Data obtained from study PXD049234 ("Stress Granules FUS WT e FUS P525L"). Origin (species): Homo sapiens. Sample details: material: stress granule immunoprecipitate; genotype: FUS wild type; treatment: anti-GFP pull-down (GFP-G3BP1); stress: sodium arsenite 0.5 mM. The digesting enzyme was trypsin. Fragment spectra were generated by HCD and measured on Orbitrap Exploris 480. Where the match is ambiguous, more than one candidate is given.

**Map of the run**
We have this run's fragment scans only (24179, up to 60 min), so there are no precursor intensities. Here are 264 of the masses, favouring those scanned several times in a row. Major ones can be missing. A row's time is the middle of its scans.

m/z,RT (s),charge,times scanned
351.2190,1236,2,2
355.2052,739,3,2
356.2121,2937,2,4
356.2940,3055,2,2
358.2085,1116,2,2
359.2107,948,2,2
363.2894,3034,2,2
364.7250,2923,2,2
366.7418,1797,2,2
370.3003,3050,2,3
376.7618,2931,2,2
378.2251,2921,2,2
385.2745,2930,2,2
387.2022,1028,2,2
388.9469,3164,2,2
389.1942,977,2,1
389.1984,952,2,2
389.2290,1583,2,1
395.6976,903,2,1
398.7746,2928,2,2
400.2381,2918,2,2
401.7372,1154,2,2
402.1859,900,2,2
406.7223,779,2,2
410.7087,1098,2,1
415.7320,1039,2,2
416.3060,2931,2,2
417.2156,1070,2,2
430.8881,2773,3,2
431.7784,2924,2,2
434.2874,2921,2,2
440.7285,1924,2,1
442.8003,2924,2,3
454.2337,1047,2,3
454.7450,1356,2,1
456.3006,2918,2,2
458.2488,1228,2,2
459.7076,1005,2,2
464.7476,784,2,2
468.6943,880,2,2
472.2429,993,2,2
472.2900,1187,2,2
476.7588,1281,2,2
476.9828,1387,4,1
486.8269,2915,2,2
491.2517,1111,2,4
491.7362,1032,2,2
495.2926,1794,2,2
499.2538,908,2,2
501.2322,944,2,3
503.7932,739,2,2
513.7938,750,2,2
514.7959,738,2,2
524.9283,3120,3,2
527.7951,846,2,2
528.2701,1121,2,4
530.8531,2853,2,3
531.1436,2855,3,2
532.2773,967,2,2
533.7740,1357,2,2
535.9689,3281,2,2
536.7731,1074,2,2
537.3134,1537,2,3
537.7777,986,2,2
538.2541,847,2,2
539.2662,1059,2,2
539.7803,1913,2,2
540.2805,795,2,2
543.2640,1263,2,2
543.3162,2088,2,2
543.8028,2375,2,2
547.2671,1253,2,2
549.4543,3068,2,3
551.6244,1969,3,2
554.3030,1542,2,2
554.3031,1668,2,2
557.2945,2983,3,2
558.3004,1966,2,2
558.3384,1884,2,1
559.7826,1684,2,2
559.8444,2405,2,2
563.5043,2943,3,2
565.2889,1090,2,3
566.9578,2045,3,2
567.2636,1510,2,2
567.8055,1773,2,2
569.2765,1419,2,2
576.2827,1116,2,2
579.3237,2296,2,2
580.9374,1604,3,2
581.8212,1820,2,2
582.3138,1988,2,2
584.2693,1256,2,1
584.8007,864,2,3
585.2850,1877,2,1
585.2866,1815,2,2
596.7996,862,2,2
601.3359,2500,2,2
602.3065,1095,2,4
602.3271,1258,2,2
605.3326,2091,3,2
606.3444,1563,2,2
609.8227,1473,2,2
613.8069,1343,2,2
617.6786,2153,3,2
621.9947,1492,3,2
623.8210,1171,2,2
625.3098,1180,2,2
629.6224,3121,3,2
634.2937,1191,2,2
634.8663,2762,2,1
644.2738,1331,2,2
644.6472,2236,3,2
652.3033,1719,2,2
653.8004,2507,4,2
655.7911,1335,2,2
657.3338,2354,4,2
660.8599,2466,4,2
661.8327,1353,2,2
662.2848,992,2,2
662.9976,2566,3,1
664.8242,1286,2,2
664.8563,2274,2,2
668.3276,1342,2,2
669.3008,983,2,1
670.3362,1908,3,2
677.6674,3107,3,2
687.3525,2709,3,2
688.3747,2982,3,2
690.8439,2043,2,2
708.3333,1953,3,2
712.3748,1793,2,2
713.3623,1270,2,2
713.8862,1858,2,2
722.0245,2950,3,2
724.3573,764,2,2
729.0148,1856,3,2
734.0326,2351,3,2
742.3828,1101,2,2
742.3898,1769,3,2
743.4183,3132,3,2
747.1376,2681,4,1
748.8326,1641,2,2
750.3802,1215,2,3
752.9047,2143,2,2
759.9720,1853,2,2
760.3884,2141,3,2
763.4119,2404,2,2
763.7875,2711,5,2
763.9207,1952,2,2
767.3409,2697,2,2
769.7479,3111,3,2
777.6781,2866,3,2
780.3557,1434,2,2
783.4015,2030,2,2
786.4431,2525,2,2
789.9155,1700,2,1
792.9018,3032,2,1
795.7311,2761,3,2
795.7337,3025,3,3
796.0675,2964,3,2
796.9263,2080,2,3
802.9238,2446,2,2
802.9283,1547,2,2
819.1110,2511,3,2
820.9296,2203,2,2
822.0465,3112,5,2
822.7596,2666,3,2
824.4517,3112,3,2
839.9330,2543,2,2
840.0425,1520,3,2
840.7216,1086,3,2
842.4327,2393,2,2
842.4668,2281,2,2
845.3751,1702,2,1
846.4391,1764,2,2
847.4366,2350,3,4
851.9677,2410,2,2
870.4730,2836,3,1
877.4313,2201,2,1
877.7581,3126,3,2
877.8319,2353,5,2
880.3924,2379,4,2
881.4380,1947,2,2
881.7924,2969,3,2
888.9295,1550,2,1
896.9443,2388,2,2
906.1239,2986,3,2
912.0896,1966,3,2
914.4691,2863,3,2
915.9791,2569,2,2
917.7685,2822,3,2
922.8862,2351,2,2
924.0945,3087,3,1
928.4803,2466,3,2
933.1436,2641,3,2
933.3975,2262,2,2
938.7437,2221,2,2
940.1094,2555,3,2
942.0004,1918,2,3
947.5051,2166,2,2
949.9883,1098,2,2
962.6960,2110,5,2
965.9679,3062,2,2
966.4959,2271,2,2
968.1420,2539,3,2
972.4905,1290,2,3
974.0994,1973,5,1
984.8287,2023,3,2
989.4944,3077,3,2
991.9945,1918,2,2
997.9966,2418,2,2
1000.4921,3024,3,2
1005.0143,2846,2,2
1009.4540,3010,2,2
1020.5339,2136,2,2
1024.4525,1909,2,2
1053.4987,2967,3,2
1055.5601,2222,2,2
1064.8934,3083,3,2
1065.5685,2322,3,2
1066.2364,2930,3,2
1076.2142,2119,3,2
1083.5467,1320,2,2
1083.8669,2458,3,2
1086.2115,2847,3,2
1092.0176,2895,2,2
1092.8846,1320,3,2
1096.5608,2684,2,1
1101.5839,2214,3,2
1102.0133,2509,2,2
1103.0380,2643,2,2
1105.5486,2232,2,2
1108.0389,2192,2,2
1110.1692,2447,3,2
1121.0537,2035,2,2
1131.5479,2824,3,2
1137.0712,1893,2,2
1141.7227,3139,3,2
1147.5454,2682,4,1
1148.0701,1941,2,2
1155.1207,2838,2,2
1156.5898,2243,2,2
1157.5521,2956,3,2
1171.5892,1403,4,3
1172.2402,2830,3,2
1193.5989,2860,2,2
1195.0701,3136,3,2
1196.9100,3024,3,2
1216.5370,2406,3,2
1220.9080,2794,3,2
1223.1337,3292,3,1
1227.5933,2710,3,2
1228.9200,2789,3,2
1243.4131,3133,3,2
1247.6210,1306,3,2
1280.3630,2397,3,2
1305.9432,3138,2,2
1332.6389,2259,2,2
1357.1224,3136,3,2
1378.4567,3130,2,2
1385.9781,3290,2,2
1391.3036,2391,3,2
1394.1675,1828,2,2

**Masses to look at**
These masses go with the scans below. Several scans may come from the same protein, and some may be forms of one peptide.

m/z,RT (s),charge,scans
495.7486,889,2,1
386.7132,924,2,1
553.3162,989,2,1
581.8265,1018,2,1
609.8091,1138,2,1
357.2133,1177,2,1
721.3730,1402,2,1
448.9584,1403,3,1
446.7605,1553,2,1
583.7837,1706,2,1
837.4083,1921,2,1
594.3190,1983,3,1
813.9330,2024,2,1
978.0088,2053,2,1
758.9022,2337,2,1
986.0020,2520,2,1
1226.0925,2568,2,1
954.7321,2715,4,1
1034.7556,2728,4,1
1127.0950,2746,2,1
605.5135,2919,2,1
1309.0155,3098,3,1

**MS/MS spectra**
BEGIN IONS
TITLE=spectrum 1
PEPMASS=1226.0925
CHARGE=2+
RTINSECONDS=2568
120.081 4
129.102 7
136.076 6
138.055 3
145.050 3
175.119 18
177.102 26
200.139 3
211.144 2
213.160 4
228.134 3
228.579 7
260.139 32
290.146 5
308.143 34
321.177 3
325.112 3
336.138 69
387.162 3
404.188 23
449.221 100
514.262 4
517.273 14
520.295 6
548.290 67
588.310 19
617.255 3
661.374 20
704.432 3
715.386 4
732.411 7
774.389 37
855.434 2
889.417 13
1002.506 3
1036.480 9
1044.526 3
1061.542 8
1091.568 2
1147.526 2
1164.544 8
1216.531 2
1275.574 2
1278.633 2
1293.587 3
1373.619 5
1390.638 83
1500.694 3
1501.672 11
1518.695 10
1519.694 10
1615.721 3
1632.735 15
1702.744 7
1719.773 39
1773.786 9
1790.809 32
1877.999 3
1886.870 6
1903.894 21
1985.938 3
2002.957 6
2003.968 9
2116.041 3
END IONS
Proposed peptide: [Carbamidomethyl]-FMLVLASNQPEQFDWAINDR, about even; FM[Carbamidomethyl]LVLASNQPEQFDWAINDR, less likely
What each peak is under the best match:
- 120.081: imm F
- 175.119: y1
- 177.102: a1
- 200.139: int(IN-CO)
- 213.160: int(LV)
- 228.134: int(IN)
- 290.146: y2
- 308.143: a2
- 336.138: b2
- 387.162: y3-NH3
- 404.188: y3
- 449.221: b3
- 517.273: y4
- 520.295: a4
- 548.290: b4
- 588.310: y5
- 617.255: int(PEQFD)
- 661.374: b5
- 732.411: b6
- 774.389: y6
- 889.417: y7
- 1036.480: y8
- 1044.526: b9-NH3
- 1061.542: b9
- 1147.526: y9-NH3
- 1164.544: y9
- 1275.574: y10-H2O
- 1293.587: y10
- 1373.619: y11-NH3
- 1390.638: y11
- 1500.694: y12-H2O
- 1501.672: y12-NH3
- 1518.695: y12
- 1519.694: y12 isotope
- 1615.721: y13-NH3
- 1632.735: y13
- 1702.744: y14-NH3
- 1719.773: y14
- 1773.786: y15-NH3
- 1790.809: y15
- 1886.870: y16-NH3
- 1903.894: y16
- 1985.938: y17-NH3
- 2002.957: y17
- 2003.968: y17 isotope
- 2116.041: y18

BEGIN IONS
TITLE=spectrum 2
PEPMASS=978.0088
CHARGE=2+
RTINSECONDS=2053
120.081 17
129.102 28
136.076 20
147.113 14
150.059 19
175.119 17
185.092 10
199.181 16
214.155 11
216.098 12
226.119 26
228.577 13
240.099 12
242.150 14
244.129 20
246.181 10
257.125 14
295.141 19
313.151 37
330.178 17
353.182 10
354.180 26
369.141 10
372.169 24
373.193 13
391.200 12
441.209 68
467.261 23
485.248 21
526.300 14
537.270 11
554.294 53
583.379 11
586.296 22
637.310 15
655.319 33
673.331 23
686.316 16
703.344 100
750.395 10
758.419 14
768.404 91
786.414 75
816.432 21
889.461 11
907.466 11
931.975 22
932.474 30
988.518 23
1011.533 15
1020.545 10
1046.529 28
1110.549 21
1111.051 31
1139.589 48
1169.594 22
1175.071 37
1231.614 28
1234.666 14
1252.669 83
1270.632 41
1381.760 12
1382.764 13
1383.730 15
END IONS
Proposed peptide: unassigned

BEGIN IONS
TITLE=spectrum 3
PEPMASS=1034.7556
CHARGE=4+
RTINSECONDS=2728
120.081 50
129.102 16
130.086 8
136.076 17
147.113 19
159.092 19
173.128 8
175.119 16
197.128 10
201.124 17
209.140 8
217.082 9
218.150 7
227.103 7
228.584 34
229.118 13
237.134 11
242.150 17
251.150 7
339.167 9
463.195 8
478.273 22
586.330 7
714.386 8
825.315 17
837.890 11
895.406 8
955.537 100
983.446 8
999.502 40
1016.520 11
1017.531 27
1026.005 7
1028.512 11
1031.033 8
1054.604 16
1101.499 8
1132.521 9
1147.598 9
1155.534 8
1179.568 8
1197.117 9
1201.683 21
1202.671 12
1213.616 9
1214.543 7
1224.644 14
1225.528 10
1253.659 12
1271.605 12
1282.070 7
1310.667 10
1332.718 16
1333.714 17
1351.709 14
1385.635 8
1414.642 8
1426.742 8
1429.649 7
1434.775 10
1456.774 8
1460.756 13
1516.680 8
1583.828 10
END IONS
Proposed peptide: EGPDGC[Carbamidomethyl]NIFIYHLPQEFTDSEILQMFVPFGHVISAK, highly likely
What each peak is:
- 120.081: imm F
- 129.102: y1-H2O
- 130.086: y1-NH3
- 136.076: imm Y
- 147.113: y1
- 197.128: int(VP)
- 201.124: y2-NH3
- 209.140: int(HV-CO)
- 217.082: int(TD)
- 218.150: y2
- 237.134: int(HV)
- 242.150: int(LQ)
- 251.150: int(HL)
- 478.273: y9++
- 825.315: b8-H2O
- 955.537: y9
- 1054.604: y10
- 1201.683: y11
- 1225.528: b21++
- 1282.070: b22++
- 1310.667: y23++
- 1332.718: y12
- 1333.714: y12 isotope
- 1426.742: y25-H2O++
- 1460.756: y13
- 1516.680: b13

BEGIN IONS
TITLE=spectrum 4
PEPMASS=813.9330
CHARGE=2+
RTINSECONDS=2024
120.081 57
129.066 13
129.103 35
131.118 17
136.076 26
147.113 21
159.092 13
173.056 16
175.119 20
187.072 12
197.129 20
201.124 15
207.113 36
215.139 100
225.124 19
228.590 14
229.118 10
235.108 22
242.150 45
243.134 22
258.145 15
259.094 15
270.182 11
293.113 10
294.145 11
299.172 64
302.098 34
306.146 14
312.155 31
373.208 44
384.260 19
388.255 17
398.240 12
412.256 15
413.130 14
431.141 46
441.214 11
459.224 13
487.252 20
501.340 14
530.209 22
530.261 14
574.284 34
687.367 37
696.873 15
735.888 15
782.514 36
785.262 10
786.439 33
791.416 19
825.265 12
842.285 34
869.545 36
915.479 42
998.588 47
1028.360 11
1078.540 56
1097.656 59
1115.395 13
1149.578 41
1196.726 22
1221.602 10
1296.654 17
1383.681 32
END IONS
Proposed peptide: DGEEVVESPALLLQK, almost certain
What each peak is:
- 129.103: y1-H2O
- 147.113: y1
- 173.056: b2
- 258.145: y2-NH3
- 302.098: b3
- 388.255: y3
- 413.130: b4-H2O
- 431.141: b4
- 501.340: y4
- 530.209: b5
- 782.514: y7
- 869.545: y8
- 998.588: y9
- 1097.656: y10
- 1196.726: y11
- 1221.602: b12-H2O

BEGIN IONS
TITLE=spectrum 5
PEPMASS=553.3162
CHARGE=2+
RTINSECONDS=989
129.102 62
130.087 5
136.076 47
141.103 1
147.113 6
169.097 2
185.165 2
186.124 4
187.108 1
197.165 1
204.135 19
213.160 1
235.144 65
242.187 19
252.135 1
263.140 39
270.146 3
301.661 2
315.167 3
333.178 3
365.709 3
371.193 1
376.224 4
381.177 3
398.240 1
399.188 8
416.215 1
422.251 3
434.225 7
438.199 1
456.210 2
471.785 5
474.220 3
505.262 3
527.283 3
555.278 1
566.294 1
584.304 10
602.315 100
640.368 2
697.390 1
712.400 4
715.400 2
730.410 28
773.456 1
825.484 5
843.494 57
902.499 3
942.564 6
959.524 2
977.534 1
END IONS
Proposed peptide: YVLKPATEGK, almost certain
What each peak is:
- 129.102: y1-H2O
- 130.087: y1-NH3
- 136.076: imm Y
- 141.103: int(PA-CO)
- 147.113: y1
- 169.097: int(PA)
- 185.165: int(VL-CO)
- 186.124: y2-H2O
- 187.108: y2-NH3
- 204.135: y2
- 213.160: int(VL)
- 235.144: a2
- 242.187: int(LK)
- 252.135: int(PAT-H2O)
- 263.140: b2
- 270.146: int(PAT)
- 301.661: y6++
- 315.167: y3-H2O
- 333.178: y3
- 365.709: y7++
- 376.224: b3
- 398.240: int(KPAT)
- 399.188: int(PATE)
- 416.215: y4-H2O
- 422.251: y8++
- 434.225: y4
- 456.210: int(PATEG)
- 471.785: y9++
- 505.262: y5
- 584.304: y6-H2O
- 602.315: y6
- 712.400: y7-H2O
- 730.410: y7
- 773.456: b7
- 825.484: y8-H2O
- 843.494: y8
- 902.499: b8
- 942.564: y9
- 959.524: b9

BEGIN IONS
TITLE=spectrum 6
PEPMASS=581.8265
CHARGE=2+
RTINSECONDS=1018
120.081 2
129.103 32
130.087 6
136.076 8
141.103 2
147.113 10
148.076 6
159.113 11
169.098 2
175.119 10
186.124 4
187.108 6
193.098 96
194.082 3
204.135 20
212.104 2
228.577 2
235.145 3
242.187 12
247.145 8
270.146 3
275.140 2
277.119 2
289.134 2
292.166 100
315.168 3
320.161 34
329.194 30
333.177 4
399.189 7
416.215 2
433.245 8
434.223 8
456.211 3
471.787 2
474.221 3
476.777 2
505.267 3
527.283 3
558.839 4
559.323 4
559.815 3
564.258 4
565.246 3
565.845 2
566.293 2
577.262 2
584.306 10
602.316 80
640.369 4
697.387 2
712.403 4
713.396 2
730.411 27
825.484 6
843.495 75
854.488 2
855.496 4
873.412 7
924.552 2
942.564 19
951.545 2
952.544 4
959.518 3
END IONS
Against scan 5, this peptide measures about 57.02 Da heavier. Shared peaks include that scan's y3, y4, y5, y6, y7, y8, y9 and y9++. Moved by the same mass: that scan's b2 to 320.161, b3 to 433.245, b8 to 959.518.
Proposed peptide: [Carbamidomethyl]-YVLKPATEGK, highly likely
What each peak is:
- 129.103: y1-H2O
- 130.087: y1-NH3
- 136.076: imm Y
- 141.103: int(PA-CO)
- 147.113: y1
- 169.098: int(PA)
- 186.124: y2-H2O
- 187.108: y2-NH3
- 193.098: a1
- 204.135: y2
- 242.187: int(LK)
- 270.146: int(PAT)
- 292.166: a2
- 315.168: y3-H2O
- 320.161: b2
- 333.177: y3
- 399.189: int(PATE)
- 416.215: y4-H2O
- 433.245: b3
- 434.223: y4
- 456.211: int(PATEG)
- 471.787: y9++
- 505.267: y5
- 584.306: y6-H2O
- 602.316: y6
- 712.403: b6-NH3
- 730.411: y7
- 825.484: y8-H2O
- 843.495: y8
- 924.552: y9-H2O
- 942.564: y9
- 959.518: b8

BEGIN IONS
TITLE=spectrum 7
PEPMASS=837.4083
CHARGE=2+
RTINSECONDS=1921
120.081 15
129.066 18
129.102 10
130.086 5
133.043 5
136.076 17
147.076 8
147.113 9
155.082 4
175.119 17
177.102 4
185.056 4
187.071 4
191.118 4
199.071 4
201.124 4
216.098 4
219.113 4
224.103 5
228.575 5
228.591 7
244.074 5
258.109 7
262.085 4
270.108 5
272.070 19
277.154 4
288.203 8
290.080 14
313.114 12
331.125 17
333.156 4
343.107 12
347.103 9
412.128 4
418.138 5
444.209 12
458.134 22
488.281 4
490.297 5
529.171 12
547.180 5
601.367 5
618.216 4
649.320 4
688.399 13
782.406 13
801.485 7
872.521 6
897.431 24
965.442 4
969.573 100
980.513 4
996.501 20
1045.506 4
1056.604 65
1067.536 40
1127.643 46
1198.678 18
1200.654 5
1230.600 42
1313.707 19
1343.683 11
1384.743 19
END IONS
Proposed peptide: EC[Carbamidomethyl]ADAASPALSLAELR, almost certain
What each peak is:
- 133.043: imm C(cam)
- 175.119: y1
- 187.071: int(AD)
- 201.124: int(LS)
- 258.109: int(ADA)
- 262.085: a2
- 272.070: b2-H2O
- 288.203: y2
- 290.080: b2
- 343.107: b3-H2O
- 347.103: int(C[Carbamidomethyl]AD)
- 418.138: int(C[Carbamidomethyl]ADA)
- 458.134: b4-H2O
- 488.281: y4
- 529.171: b5-H2O
- 547.180: b5
- 601.367: y5
- 618.216: b6
- 688.399: y6
- 801.485: y7
- 872.521: y8
- 969.573: y9
- 1056.604: y10
- 1127.643: y11
- 1198.678: y12
- 1313.707: y13
- 1384.743: y14

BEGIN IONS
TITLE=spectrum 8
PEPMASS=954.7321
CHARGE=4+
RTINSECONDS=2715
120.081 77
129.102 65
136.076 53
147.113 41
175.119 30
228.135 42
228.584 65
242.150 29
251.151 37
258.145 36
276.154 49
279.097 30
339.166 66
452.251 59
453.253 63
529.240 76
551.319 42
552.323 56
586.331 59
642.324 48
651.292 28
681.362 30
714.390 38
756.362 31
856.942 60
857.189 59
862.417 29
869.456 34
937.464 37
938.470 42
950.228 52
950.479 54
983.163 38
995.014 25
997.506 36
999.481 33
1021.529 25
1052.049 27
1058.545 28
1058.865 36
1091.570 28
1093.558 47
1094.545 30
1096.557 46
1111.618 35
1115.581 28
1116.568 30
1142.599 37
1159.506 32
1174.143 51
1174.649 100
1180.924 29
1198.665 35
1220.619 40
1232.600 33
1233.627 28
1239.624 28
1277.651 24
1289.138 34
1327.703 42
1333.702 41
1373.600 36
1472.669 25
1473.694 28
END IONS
Proposed peptide: DYIHINIGALELSANHNILQIVDVC[Carbamidomethyl]HDVEKDEK with an M+1 precursor, highly likely
What each peak is:
- 129.102: y1-H2O
- 136.076: imm Y
- 147.113: y1
- 242.150: int(IGA)
- 258.145: y2-H2O
- 276.154: y2
- 279.097: b2
- 529.240: b4
- 642.324: b5
- 756.362: b6
- 862.417: y7
- 869.456: b7
- 938.470: b17++
- 950.228: p-NH3++++
- 950.479: p-NH3++++ isotope
- 995.014: b18++
- 997.506: b9
- 999.481: y8
- 1058.545: y28+++
- 1093.558: b10-NH3
- 1115.581: b20++
- 1159.506: y9
- 1239.624: b11
- 1373.600: y11
- 1472.669: y12

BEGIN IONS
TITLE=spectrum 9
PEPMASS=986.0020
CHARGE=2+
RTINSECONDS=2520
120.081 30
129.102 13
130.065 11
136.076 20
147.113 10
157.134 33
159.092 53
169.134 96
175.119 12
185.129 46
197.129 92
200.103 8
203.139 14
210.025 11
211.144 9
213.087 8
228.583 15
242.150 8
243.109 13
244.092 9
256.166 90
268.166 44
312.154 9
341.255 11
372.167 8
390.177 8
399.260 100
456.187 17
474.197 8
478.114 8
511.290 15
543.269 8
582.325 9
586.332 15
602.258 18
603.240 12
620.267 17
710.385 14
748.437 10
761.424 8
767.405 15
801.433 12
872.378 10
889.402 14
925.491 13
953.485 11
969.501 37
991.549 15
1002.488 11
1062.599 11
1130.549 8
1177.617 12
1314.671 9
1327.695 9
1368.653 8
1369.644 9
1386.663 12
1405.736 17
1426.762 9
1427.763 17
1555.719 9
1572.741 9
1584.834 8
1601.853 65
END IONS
Proposed peptide: QNFTEPTAIQAQGWPVAL, almost certain
What each peak is:
- 120.081: imm F
- 159.092: imm W
- 185.129: y2-H2O
- 203.139: y2
- 243.109: b2
- 268.166: int(PVA)
- 372.167: b3-H2O
- 390.177: b3
- 399.260: y4
- 474.197: b4-NH3
- 511.290: int(PTAIQ)
- 582.325: int(PTAIQA)
- 602.258: b5-H2O
- 603.240: b5-NH3
- 620.267: b5
- 872.378: b8-NH3
- 889.402: b8
- 1002.488: b9
- 1130.549: b10
- 1368.653: b13-H2O
- 1369.644: b13-NH3
- 1386.663: b13
- 1555.719: b14-NH3
- 1572.741: b14

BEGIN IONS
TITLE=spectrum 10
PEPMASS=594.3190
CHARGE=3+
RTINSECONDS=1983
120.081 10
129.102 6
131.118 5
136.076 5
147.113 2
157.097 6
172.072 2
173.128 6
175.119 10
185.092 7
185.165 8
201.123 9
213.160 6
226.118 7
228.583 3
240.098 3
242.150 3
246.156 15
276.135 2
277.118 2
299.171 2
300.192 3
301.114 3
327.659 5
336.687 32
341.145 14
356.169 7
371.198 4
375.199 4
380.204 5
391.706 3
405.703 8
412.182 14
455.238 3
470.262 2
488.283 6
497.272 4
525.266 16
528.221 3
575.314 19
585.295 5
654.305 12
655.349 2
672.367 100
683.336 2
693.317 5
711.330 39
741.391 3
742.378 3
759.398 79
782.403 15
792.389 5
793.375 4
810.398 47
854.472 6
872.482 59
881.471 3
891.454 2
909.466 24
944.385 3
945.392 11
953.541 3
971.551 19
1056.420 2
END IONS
Proposed peptide: PQDALEGVVLSPSLEAR, almost certain
What each peak is:
- 129.102: int(GV-CO)
- 157.097: int(GV)
- 173.128: int(LS-CO)
- 175.119: y1
- 185.092: int(SP)
- 185.165: int(VL-CO)
- 201.123: int(LS)
- 213.160: int(VL)
- 226.118: b2
- 246.156: y2
- 300.192: int(VLS)
- 336.687: y6++
- 341.145: b3
- 371.198: y7-H2O++
- 375.199: y3
- 380.204: y7++
- 412.182: b4
- 488.283: y4
- 497.272: a5
- 525.266: b5
- 575.314: y5
- 654.305: b6
- 672.367: y6
- 683.336: a7
- 693.317: b7-H2O
- 711.330: b7
- 741.391: y7-H2O
- 742.378: y7-NH3
- 759.398: y7
- 782.403: a8
- 792.389: b8-H2O
- 793.375: b8-NH3
- 810.398: b8
- 854.472: y8-H2O
- 872.482: y8
- 881.471: a9
- 891.454: b9-H2O
- 909.466: b9
- 953.541: y9-H2O
- 971.551: y9

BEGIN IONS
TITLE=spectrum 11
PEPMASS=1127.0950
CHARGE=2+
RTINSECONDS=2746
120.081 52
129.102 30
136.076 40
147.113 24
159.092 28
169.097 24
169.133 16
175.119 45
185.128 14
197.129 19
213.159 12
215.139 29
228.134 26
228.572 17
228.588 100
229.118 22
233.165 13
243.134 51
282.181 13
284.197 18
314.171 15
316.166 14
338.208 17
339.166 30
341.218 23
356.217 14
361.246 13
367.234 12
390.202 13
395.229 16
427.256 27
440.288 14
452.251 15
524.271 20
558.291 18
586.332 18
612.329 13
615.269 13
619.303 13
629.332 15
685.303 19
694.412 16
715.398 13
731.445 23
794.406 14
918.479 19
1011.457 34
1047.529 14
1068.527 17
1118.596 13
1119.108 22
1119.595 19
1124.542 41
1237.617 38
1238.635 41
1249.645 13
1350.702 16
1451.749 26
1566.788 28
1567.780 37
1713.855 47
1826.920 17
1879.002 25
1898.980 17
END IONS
Proposed peptide: ELIALFDTLLLNFMEVTDR, almost certain
What each peak is:
- 120.081: imm F
- 175.119: y1
- 215.139: a2
- 243.134: b2
- 338.208: b3-H2O
- 341.218: int(LLN)
- 356.217: b3
- 427.256: b4
- 619.303: y5
- 1011.457: y8
- 1118.596: p-NH3++
- 1124.542: y9
- 1237.617: y10
- 1350.702: y11
- 1451.749: y12
- 1566.788: y13
- 1567.780: y13 isotope
- 1713.855: y14
- 1826.920: y15

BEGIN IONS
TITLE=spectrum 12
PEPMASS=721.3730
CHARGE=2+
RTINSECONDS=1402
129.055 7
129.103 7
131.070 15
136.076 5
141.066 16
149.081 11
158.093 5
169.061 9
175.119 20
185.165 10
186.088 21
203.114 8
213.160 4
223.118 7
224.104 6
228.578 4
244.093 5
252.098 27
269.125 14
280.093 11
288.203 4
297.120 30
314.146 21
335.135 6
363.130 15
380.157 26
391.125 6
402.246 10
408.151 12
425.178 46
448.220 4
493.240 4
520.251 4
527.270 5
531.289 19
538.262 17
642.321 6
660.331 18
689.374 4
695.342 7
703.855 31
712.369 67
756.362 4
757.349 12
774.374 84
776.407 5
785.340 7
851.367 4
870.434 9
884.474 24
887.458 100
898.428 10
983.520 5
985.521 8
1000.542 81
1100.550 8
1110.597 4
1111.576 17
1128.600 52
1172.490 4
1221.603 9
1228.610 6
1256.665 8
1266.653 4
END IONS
Proposed peptide: [Carbamidomethyl]-QQQLLNEENLR, highly likely
What each peak is:
- 158.093: a1
- 175.119: y1
- 186.088: b1
- 244.093: int(NE)
- 288.203: y2
- 297.120: b2-NH3
- 314.146: b2
- 402.246: y3
- 425.178: b3-NH3
- 531.289: y4
- 538.262: b4-NH3
- 642.321: y5-H2O
- 660.331: y5
- 712.369: p-H2O++
- 756.362: y6-H2O
- 757.349: y6-NH3
- 774.374: y6
- 870.434: y7-NH3
- 887.458: y7
- 983.520: y8-NH3
- 1000.542: y8
- 1110.597: y9-H2O
- 1111.576: y9-NH3
- 1128.600: y9
- 1256.665: y10

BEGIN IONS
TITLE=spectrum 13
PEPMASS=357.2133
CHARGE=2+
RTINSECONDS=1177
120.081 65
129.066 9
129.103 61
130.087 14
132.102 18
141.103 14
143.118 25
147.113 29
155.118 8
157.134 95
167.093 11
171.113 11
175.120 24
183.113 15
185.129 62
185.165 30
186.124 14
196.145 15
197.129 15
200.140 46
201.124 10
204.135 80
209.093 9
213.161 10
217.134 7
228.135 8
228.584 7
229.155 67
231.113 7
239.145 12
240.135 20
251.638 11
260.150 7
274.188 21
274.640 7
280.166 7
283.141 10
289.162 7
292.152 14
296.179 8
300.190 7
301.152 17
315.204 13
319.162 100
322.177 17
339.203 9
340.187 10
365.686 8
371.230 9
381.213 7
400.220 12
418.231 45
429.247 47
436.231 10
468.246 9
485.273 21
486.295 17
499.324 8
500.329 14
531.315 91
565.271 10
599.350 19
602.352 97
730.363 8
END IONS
Proposed peptide: GLDIPAK, less likely
What each peak is:
- 129.103: y1-H2O
- 130.087: y1-NH3
- 143.118: a2
- 147.113: y1
- 171.113: b2
- 200.140: y2-H2O
- 201.124: y2-NH3
- 315.204: y3
- 381.213: b4-H2O

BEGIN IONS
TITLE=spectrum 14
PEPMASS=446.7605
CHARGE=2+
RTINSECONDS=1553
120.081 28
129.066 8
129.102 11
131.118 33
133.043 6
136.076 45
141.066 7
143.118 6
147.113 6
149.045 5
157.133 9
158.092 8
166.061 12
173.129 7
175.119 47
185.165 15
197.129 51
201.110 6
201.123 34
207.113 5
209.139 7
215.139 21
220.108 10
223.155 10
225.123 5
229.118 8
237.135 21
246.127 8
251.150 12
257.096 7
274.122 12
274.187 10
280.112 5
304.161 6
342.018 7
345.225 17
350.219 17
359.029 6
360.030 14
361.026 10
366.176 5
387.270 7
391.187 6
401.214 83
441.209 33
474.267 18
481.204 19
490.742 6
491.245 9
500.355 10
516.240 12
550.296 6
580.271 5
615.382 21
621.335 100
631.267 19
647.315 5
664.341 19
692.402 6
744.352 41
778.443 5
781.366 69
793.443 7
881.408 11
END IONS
Proposed peptide: VTDLFIGK, highly likely
What each peak is:
- 120.081: imm F
- 129.102: y1-H2O
- 147.113: y1
- 173.129: a2
- 201.123: b2
- 692.402: y6
- 793.443: y7
Likely interfering peptide: ELLVHLDDPER [z=3] - y1 175.119, y2 304.161, y3 401.214, y4 516.240, y5 631.267, y6 744.352, y7 881.408

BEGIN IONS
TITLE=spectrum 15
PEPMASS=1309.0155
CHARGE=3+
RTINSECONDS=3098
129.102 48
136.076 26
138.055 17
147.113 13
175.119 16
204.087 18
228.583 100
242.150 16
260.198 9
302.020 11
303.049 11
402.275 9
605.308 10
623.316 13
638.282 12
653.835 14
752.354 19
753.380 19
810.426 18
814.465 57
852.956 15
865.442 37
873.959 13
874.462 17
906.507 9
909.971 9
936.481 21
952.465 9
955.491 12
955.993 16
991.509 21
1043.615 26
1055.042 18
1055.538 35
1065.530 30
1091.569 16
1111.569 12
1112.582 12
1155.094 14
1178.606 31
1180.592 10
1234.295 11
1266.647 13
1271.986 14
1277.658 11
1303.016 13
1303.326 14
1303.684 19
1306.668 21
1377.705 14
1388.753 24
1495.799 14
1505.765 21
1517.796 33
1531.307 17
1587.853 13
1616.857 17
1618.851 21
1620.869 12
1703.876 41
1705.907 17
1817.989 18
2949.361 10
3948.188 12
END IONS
Proposed peptide: KVHEEEIAELQAQIQYAQISVEMDVTKPDLSAALK, almost certain
What each peak is:
- 129.102: y1-H2O
- 136.076: imm Y
- 147.113: y1
- 242.150: int(LQ)
- 260.198: y2
- 402.275: y4
- 605.308: b5-H2O
- 623.316: b5
- 653.835: b11++
- 752.354: b6
- 753.380: b13++
- 814.465: y8
- 865.442: b7
- 873.959: b15++
- 874.462: b15++ isotope
- 936.481: b8
- 955.491: b16++
- 955.993: b16++ isotope
- 1043.615: y10
- 1055.042: b18++
- 1055.538: b18++ isotope
- 1065.530: b9
- 1111.569: b19++
- 1155.094: b20++
- 1178.606: b10
- 1303.016: p-H2O+++
- 1303.326: p-NH3+++
- 1306.668: b11
- 1377.705: b12
- 1388.753: y13
- 1505.765: b13
- 1517.796: y14
- 1616.857: y15
- 1618.851: b14
- 1703.876: y16

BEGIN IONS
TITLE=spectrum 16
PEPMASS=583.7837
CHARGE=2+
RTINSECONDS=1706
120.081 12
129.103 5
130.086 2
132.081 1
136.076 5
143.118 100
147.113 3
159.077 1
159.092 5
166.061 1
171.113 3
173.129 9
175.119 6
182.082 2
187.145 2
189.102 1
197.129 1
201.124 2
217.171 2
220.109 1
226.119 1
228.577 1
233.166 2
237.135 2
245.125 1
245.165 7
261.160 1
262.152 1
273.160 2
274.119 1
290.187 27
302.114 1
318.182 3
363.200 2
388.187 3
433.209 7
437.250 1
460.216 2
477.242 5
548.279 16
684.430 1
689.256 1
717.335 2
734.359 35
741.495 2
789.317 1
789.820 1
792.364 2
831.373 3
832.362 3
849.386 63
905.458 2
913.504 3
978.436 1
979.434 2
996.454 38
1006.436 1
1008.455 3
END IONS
Proposed peptide: [Carbamidomethyl]-LFDWANTSR, highly likely
What each peak is:
- 120.081: imm F
- 143.118: a1
- 159.092: imm W
- 171.113: b1
- 175.119: y1
- 245.125: y2-NH3
- 262.152: y2
- 274.119: int(DW-CO)
- 290.187: a2
- 302.114: int(DW)
- 318.182: b2
- 363.200: y3
- 433.209: b3
- 460.216: y4-NH3
- 477.242: y4
- 548.279: y5
- 717.335: y6-NH3
- 734.359: y6
- 831.373: y7-H2O
- 832.362: y7-NH3
- 849.386: y7
- 978.436: y8-H2O
- 979.434: y8-NH3
- 996.454: y8

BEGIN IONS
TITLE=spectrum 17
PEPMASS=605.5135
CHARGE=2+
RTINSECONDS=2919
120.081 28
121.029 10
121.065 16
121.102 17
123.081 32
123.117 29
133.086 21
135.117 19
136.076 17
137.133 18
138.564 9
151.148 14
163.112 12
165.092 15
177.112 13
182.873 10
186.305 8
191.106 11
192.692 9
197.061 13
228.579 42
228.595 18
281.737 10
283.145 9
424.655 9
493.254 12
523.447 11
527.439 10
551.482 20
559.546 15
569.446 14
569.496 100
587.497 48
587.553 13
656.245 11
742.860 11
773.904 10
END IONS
Proposed peptide: no confident match

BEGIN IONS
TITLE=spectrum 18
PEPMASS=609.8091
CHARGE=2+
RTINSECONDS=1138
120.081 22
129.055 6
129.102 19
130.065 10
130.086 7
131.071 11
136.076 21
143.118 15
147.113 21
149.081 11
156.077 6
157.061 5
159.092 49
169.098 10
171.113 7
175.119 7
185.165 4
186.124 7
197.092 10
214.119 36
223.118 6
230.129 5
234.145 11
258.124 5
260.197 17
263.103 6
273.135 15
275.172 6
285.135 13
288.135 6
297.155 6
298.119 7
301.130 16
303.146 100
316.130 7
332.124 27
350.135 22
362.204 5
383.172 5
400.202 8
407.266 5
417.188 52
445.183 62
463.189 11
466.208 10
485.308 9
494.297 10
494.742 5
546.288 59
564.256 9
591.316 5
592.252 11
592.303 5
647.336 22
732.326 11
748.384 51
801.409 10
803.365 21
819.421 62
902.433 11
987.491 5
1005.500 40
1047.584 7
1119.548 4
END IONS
Proposed peptide: VNWATTPSSQK, almost certain
What each peak is:
- 129.102: y1-H2O
- 130.086: y1-NH3
- 147.113: y1
- 159.092: imm W
- 186.124: a2
- 197.092: b2-NH3
- 214.119: b2
- 275.172: y2
- 362.204: y3
- 383.172: b3-NH3
- 400.202: b3
- 494.742: y9-NH3++
- 546.288: y5
- 647.336: y6
- 748.384: y7
- 801.409: y8-H2O
- 819.421: y8
- 987.491: y9-H2O
- 1005.500: y9
- 1119.548: y10

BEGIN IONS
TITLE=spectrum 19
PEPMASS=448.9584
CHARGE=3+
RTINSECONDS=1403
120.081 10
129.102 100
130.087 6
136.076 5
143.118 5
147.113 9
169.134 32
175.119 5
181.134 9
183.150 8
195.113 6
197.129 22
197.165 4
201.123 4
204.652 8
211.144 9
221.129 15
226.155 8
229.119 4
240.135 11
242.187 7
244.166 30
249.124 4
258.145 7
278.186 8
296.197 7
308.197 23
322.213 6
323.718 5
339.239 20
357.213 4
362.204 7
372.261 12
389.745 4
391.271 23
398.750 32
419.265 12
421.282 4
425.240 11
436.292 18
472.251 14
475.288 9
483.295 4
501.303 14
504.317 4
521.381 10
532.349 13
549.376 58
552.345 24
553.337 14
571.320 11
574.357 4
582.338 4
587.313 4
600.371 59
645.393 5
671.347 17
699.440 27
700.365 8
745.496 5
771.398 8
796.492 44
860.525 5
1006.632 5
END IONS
Proposed peptide: KLPPLPVVEKPK, almost certain
What each peak is:
- 129.102: y1-H2O
- 130.087: y1-NH3
- 147.113: y1
- 169.134: int(PV-CO)
- 183.150: int(LP-CO)
- 195.113: int(PP)
- 197.129: int(PV)
- 201.123: int(VE-CO)
- 211.144: int(LP)
- 226.155: y2-H2O
- 229.119: int(VE)
- 240.135: int(EK-H2O)
- 242.187: b2
- 244.166: y2
- 258.145: int(EK)
- 296.197: int(PVV)
- 308.197: int(LPP)
- 322.213: b3-NH3
- 323.718: b6++
- 339.239: b3
- 357.213: int(VEK)
- 372.261: y3
- 389.745: y7-H2O++
- 398.750: y7++
- 419.265: b4-NH3
- 421.282: int(LPPL)
- 425.240: int(PVVE)
- 436.292: b4
- 483.295: y4-H2O
- 501.303: y4
- 504.317: int(PPLPV)
- 521.381: a5
- 532.349: b5-NH3
- 549.376: b5
- 552.345: y10++
- 553.337: int(PVVEK)
- 600.371: y5
- 699.440: y6
- 745.496: b7
- 796.492: y7
- 1006.632: y9

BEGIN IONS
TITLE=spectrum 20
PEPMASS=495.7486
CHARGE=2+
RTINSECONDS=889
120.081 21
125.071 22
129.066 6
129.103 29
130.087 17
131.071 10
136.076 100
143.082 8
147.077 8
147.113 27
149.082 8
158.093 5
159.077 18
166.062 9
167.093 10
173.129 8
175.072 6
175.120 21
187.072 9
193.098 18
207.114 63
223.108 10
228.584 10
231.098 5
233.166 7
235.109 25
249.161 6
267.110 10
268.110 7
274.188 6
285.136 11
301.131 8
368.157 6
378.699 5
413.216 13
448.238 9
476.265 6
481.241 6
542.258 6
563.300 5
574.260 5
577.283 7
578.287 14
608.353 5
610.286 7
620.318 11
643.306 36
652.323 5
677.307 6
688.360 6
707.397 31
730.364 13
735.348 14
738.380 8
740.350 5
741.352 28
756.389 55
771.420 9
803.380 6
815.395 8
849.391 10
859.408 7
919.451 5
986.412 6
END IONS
Proposed peptide: AYLTEHEK, almost certain
What each peak is:
- 129.103: y1-H2O
- 130.087: y1-NH3
- 136.076: imm Y
- 147.113: y1
- 207.114: a2
- 231.098: int(TE)
- 235.109: b2
- 267.110: int(EH)
- 368.157: int(TEH)
- 378.699: y6++
- 413.216: y3
- 481.241: int(LTEH)
- 542.258: y4
- 578.287: b5
- 643.306: y5
- 738.380: y6-H2O
- 756.389: y6
- 919.451: y7

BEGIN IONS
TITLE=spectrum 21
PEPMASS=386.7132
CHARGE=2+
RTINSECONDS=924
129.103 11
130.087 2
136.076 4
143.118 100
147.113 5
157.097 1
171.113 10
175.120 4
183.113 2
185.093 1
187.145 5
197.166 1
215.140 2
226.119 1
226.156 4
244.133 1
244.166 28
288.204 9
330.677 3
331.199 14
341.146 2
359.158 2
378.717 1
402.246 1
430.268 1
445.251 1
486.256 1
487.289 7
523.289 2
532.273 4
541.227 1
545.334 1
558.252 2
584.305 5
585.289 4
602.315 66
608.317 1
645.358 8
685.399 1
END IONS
Proposed peptide: no peptide assigned

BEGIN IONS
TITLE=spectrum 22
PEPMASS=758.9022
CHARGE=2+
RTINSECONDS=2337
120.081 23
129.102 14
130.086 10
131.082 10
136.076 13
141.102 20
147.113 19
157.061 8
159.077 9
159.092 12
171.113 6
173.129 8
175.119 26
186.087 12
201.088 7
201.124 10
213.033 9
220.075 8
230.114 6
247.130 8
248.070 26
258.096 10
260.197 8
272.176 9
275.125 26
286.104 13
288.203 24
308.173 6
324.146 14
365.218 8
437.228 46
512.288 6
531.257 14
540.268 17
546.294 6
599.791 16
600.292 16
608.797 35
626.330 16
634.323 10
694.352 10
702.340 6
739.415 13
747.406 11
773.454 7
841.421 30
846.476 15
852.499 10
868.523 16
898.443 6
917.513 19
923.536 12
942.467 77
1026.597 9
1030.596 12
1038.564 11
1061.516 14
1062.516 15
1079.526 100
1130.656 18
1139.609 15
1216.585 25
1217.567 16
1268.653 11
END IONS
Proposed peptide: SAAEQLAVIMQDIK, highly likely
What each peak is:
- 129.102: y1-H2O
- 130.086: y1-NH3
- 131.082: a2
- 147.113: y1
- 159.077: b2
- 230.114: b3
- 260.197: y2
- 634.323: y5
- 747.406: y6
- 846.476: y7
- 917.513: y8
- 1030.596: y9

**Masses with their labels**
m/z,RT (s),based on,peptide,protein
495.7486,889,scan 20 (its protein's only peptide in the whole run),AYLTEHEK,ZNF260 (rests on one peptide)
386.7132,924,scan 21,not assigned,-
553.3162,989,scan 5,YVLKPATEGK,ATAD3A (or a close relative)
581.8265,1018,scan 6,[Carbamidomethyl]-YVLKPATEGK,ATAD3A (or a close relative)
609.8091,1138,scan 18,VNWATTPSSQK,TIAL1 (or a close relative)
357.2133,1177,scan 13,GLDIPAK (only a guess),"ANKRD11, if the peptide is right"
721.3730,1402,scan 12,[Carbamidomethyl]-QQQLLNEENLR,ATAD3A (or a close relative)
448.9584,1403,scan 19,KLPPLPVVEKPK,STAU2
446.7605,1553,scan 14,VTDLFIGK,RTTN
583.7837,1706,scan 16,[Carbamidomethyl]-LFDWANTSR,ATAD3A (or a close relative)
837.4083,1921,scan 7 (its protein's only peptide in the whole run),EC[Carbamidomethyl]ADAASPALSLAELR,MCC (rests on one peptide)
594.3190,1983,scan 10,PQDALEGVVLSPSLEAR,ATAD3A
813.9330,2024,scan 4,DGEEVVESPALLLQK,OBSL1
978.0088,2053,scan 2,not assigned,-
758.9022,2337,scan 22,SAAEQLAVIMQDIK,RTTN
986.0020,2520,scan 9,QNFTEPTAIQAQGWPVAL,DDX5
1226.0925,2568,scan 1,[Carbamidomethyl]-FMLVLASNQPEQFDWAINDR (uncertain),"ATAD3A, if the peptide is right"
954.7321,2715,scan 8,DYIHINIGALELSANHNILQIVDVC[Carbamidomethyl]HDVEKDEK with an M+1 precursor,DDX5
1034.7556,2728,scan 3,EGPDGC[Carbamidomethyl]NIFIYHLPQEFTDSEILQMFVPFGHVISAK,CELF3
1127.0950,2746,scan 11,ELIALFDTLLLNFMEVTDR,RTTN
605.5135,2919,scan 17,not assigned,-
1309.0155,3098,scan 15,KVHEEEIAELQAQIQYAQISVEMDVTKPDLSAALK,NEFL

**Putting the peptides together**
- Scans 5, 6, 10, 12 and 16: 4 peptides of ATPase family AAA domain-containing protein 3A (ATAD3A, Q9NVI7). These scans cover residues 147-157, 311-327, 395-403 and 492-501 of its 586 residues. 3 of the peptides could also come from a close relative. Scan 1 may belong here too.
- Scans 8 and 9: 2 peptides of Probable ATP-dependent RNA helicase DDX5 (DDX5, P17844). These scans cover residues 112-129 and 296-328 of its 614 residues.
- Scans 11, 14 and 22: 3 peptides of Rotatin (RTTN, Q86VV8). These scans cover residues 804-811, 850-863 and 1210-1228 of its 2226 residues.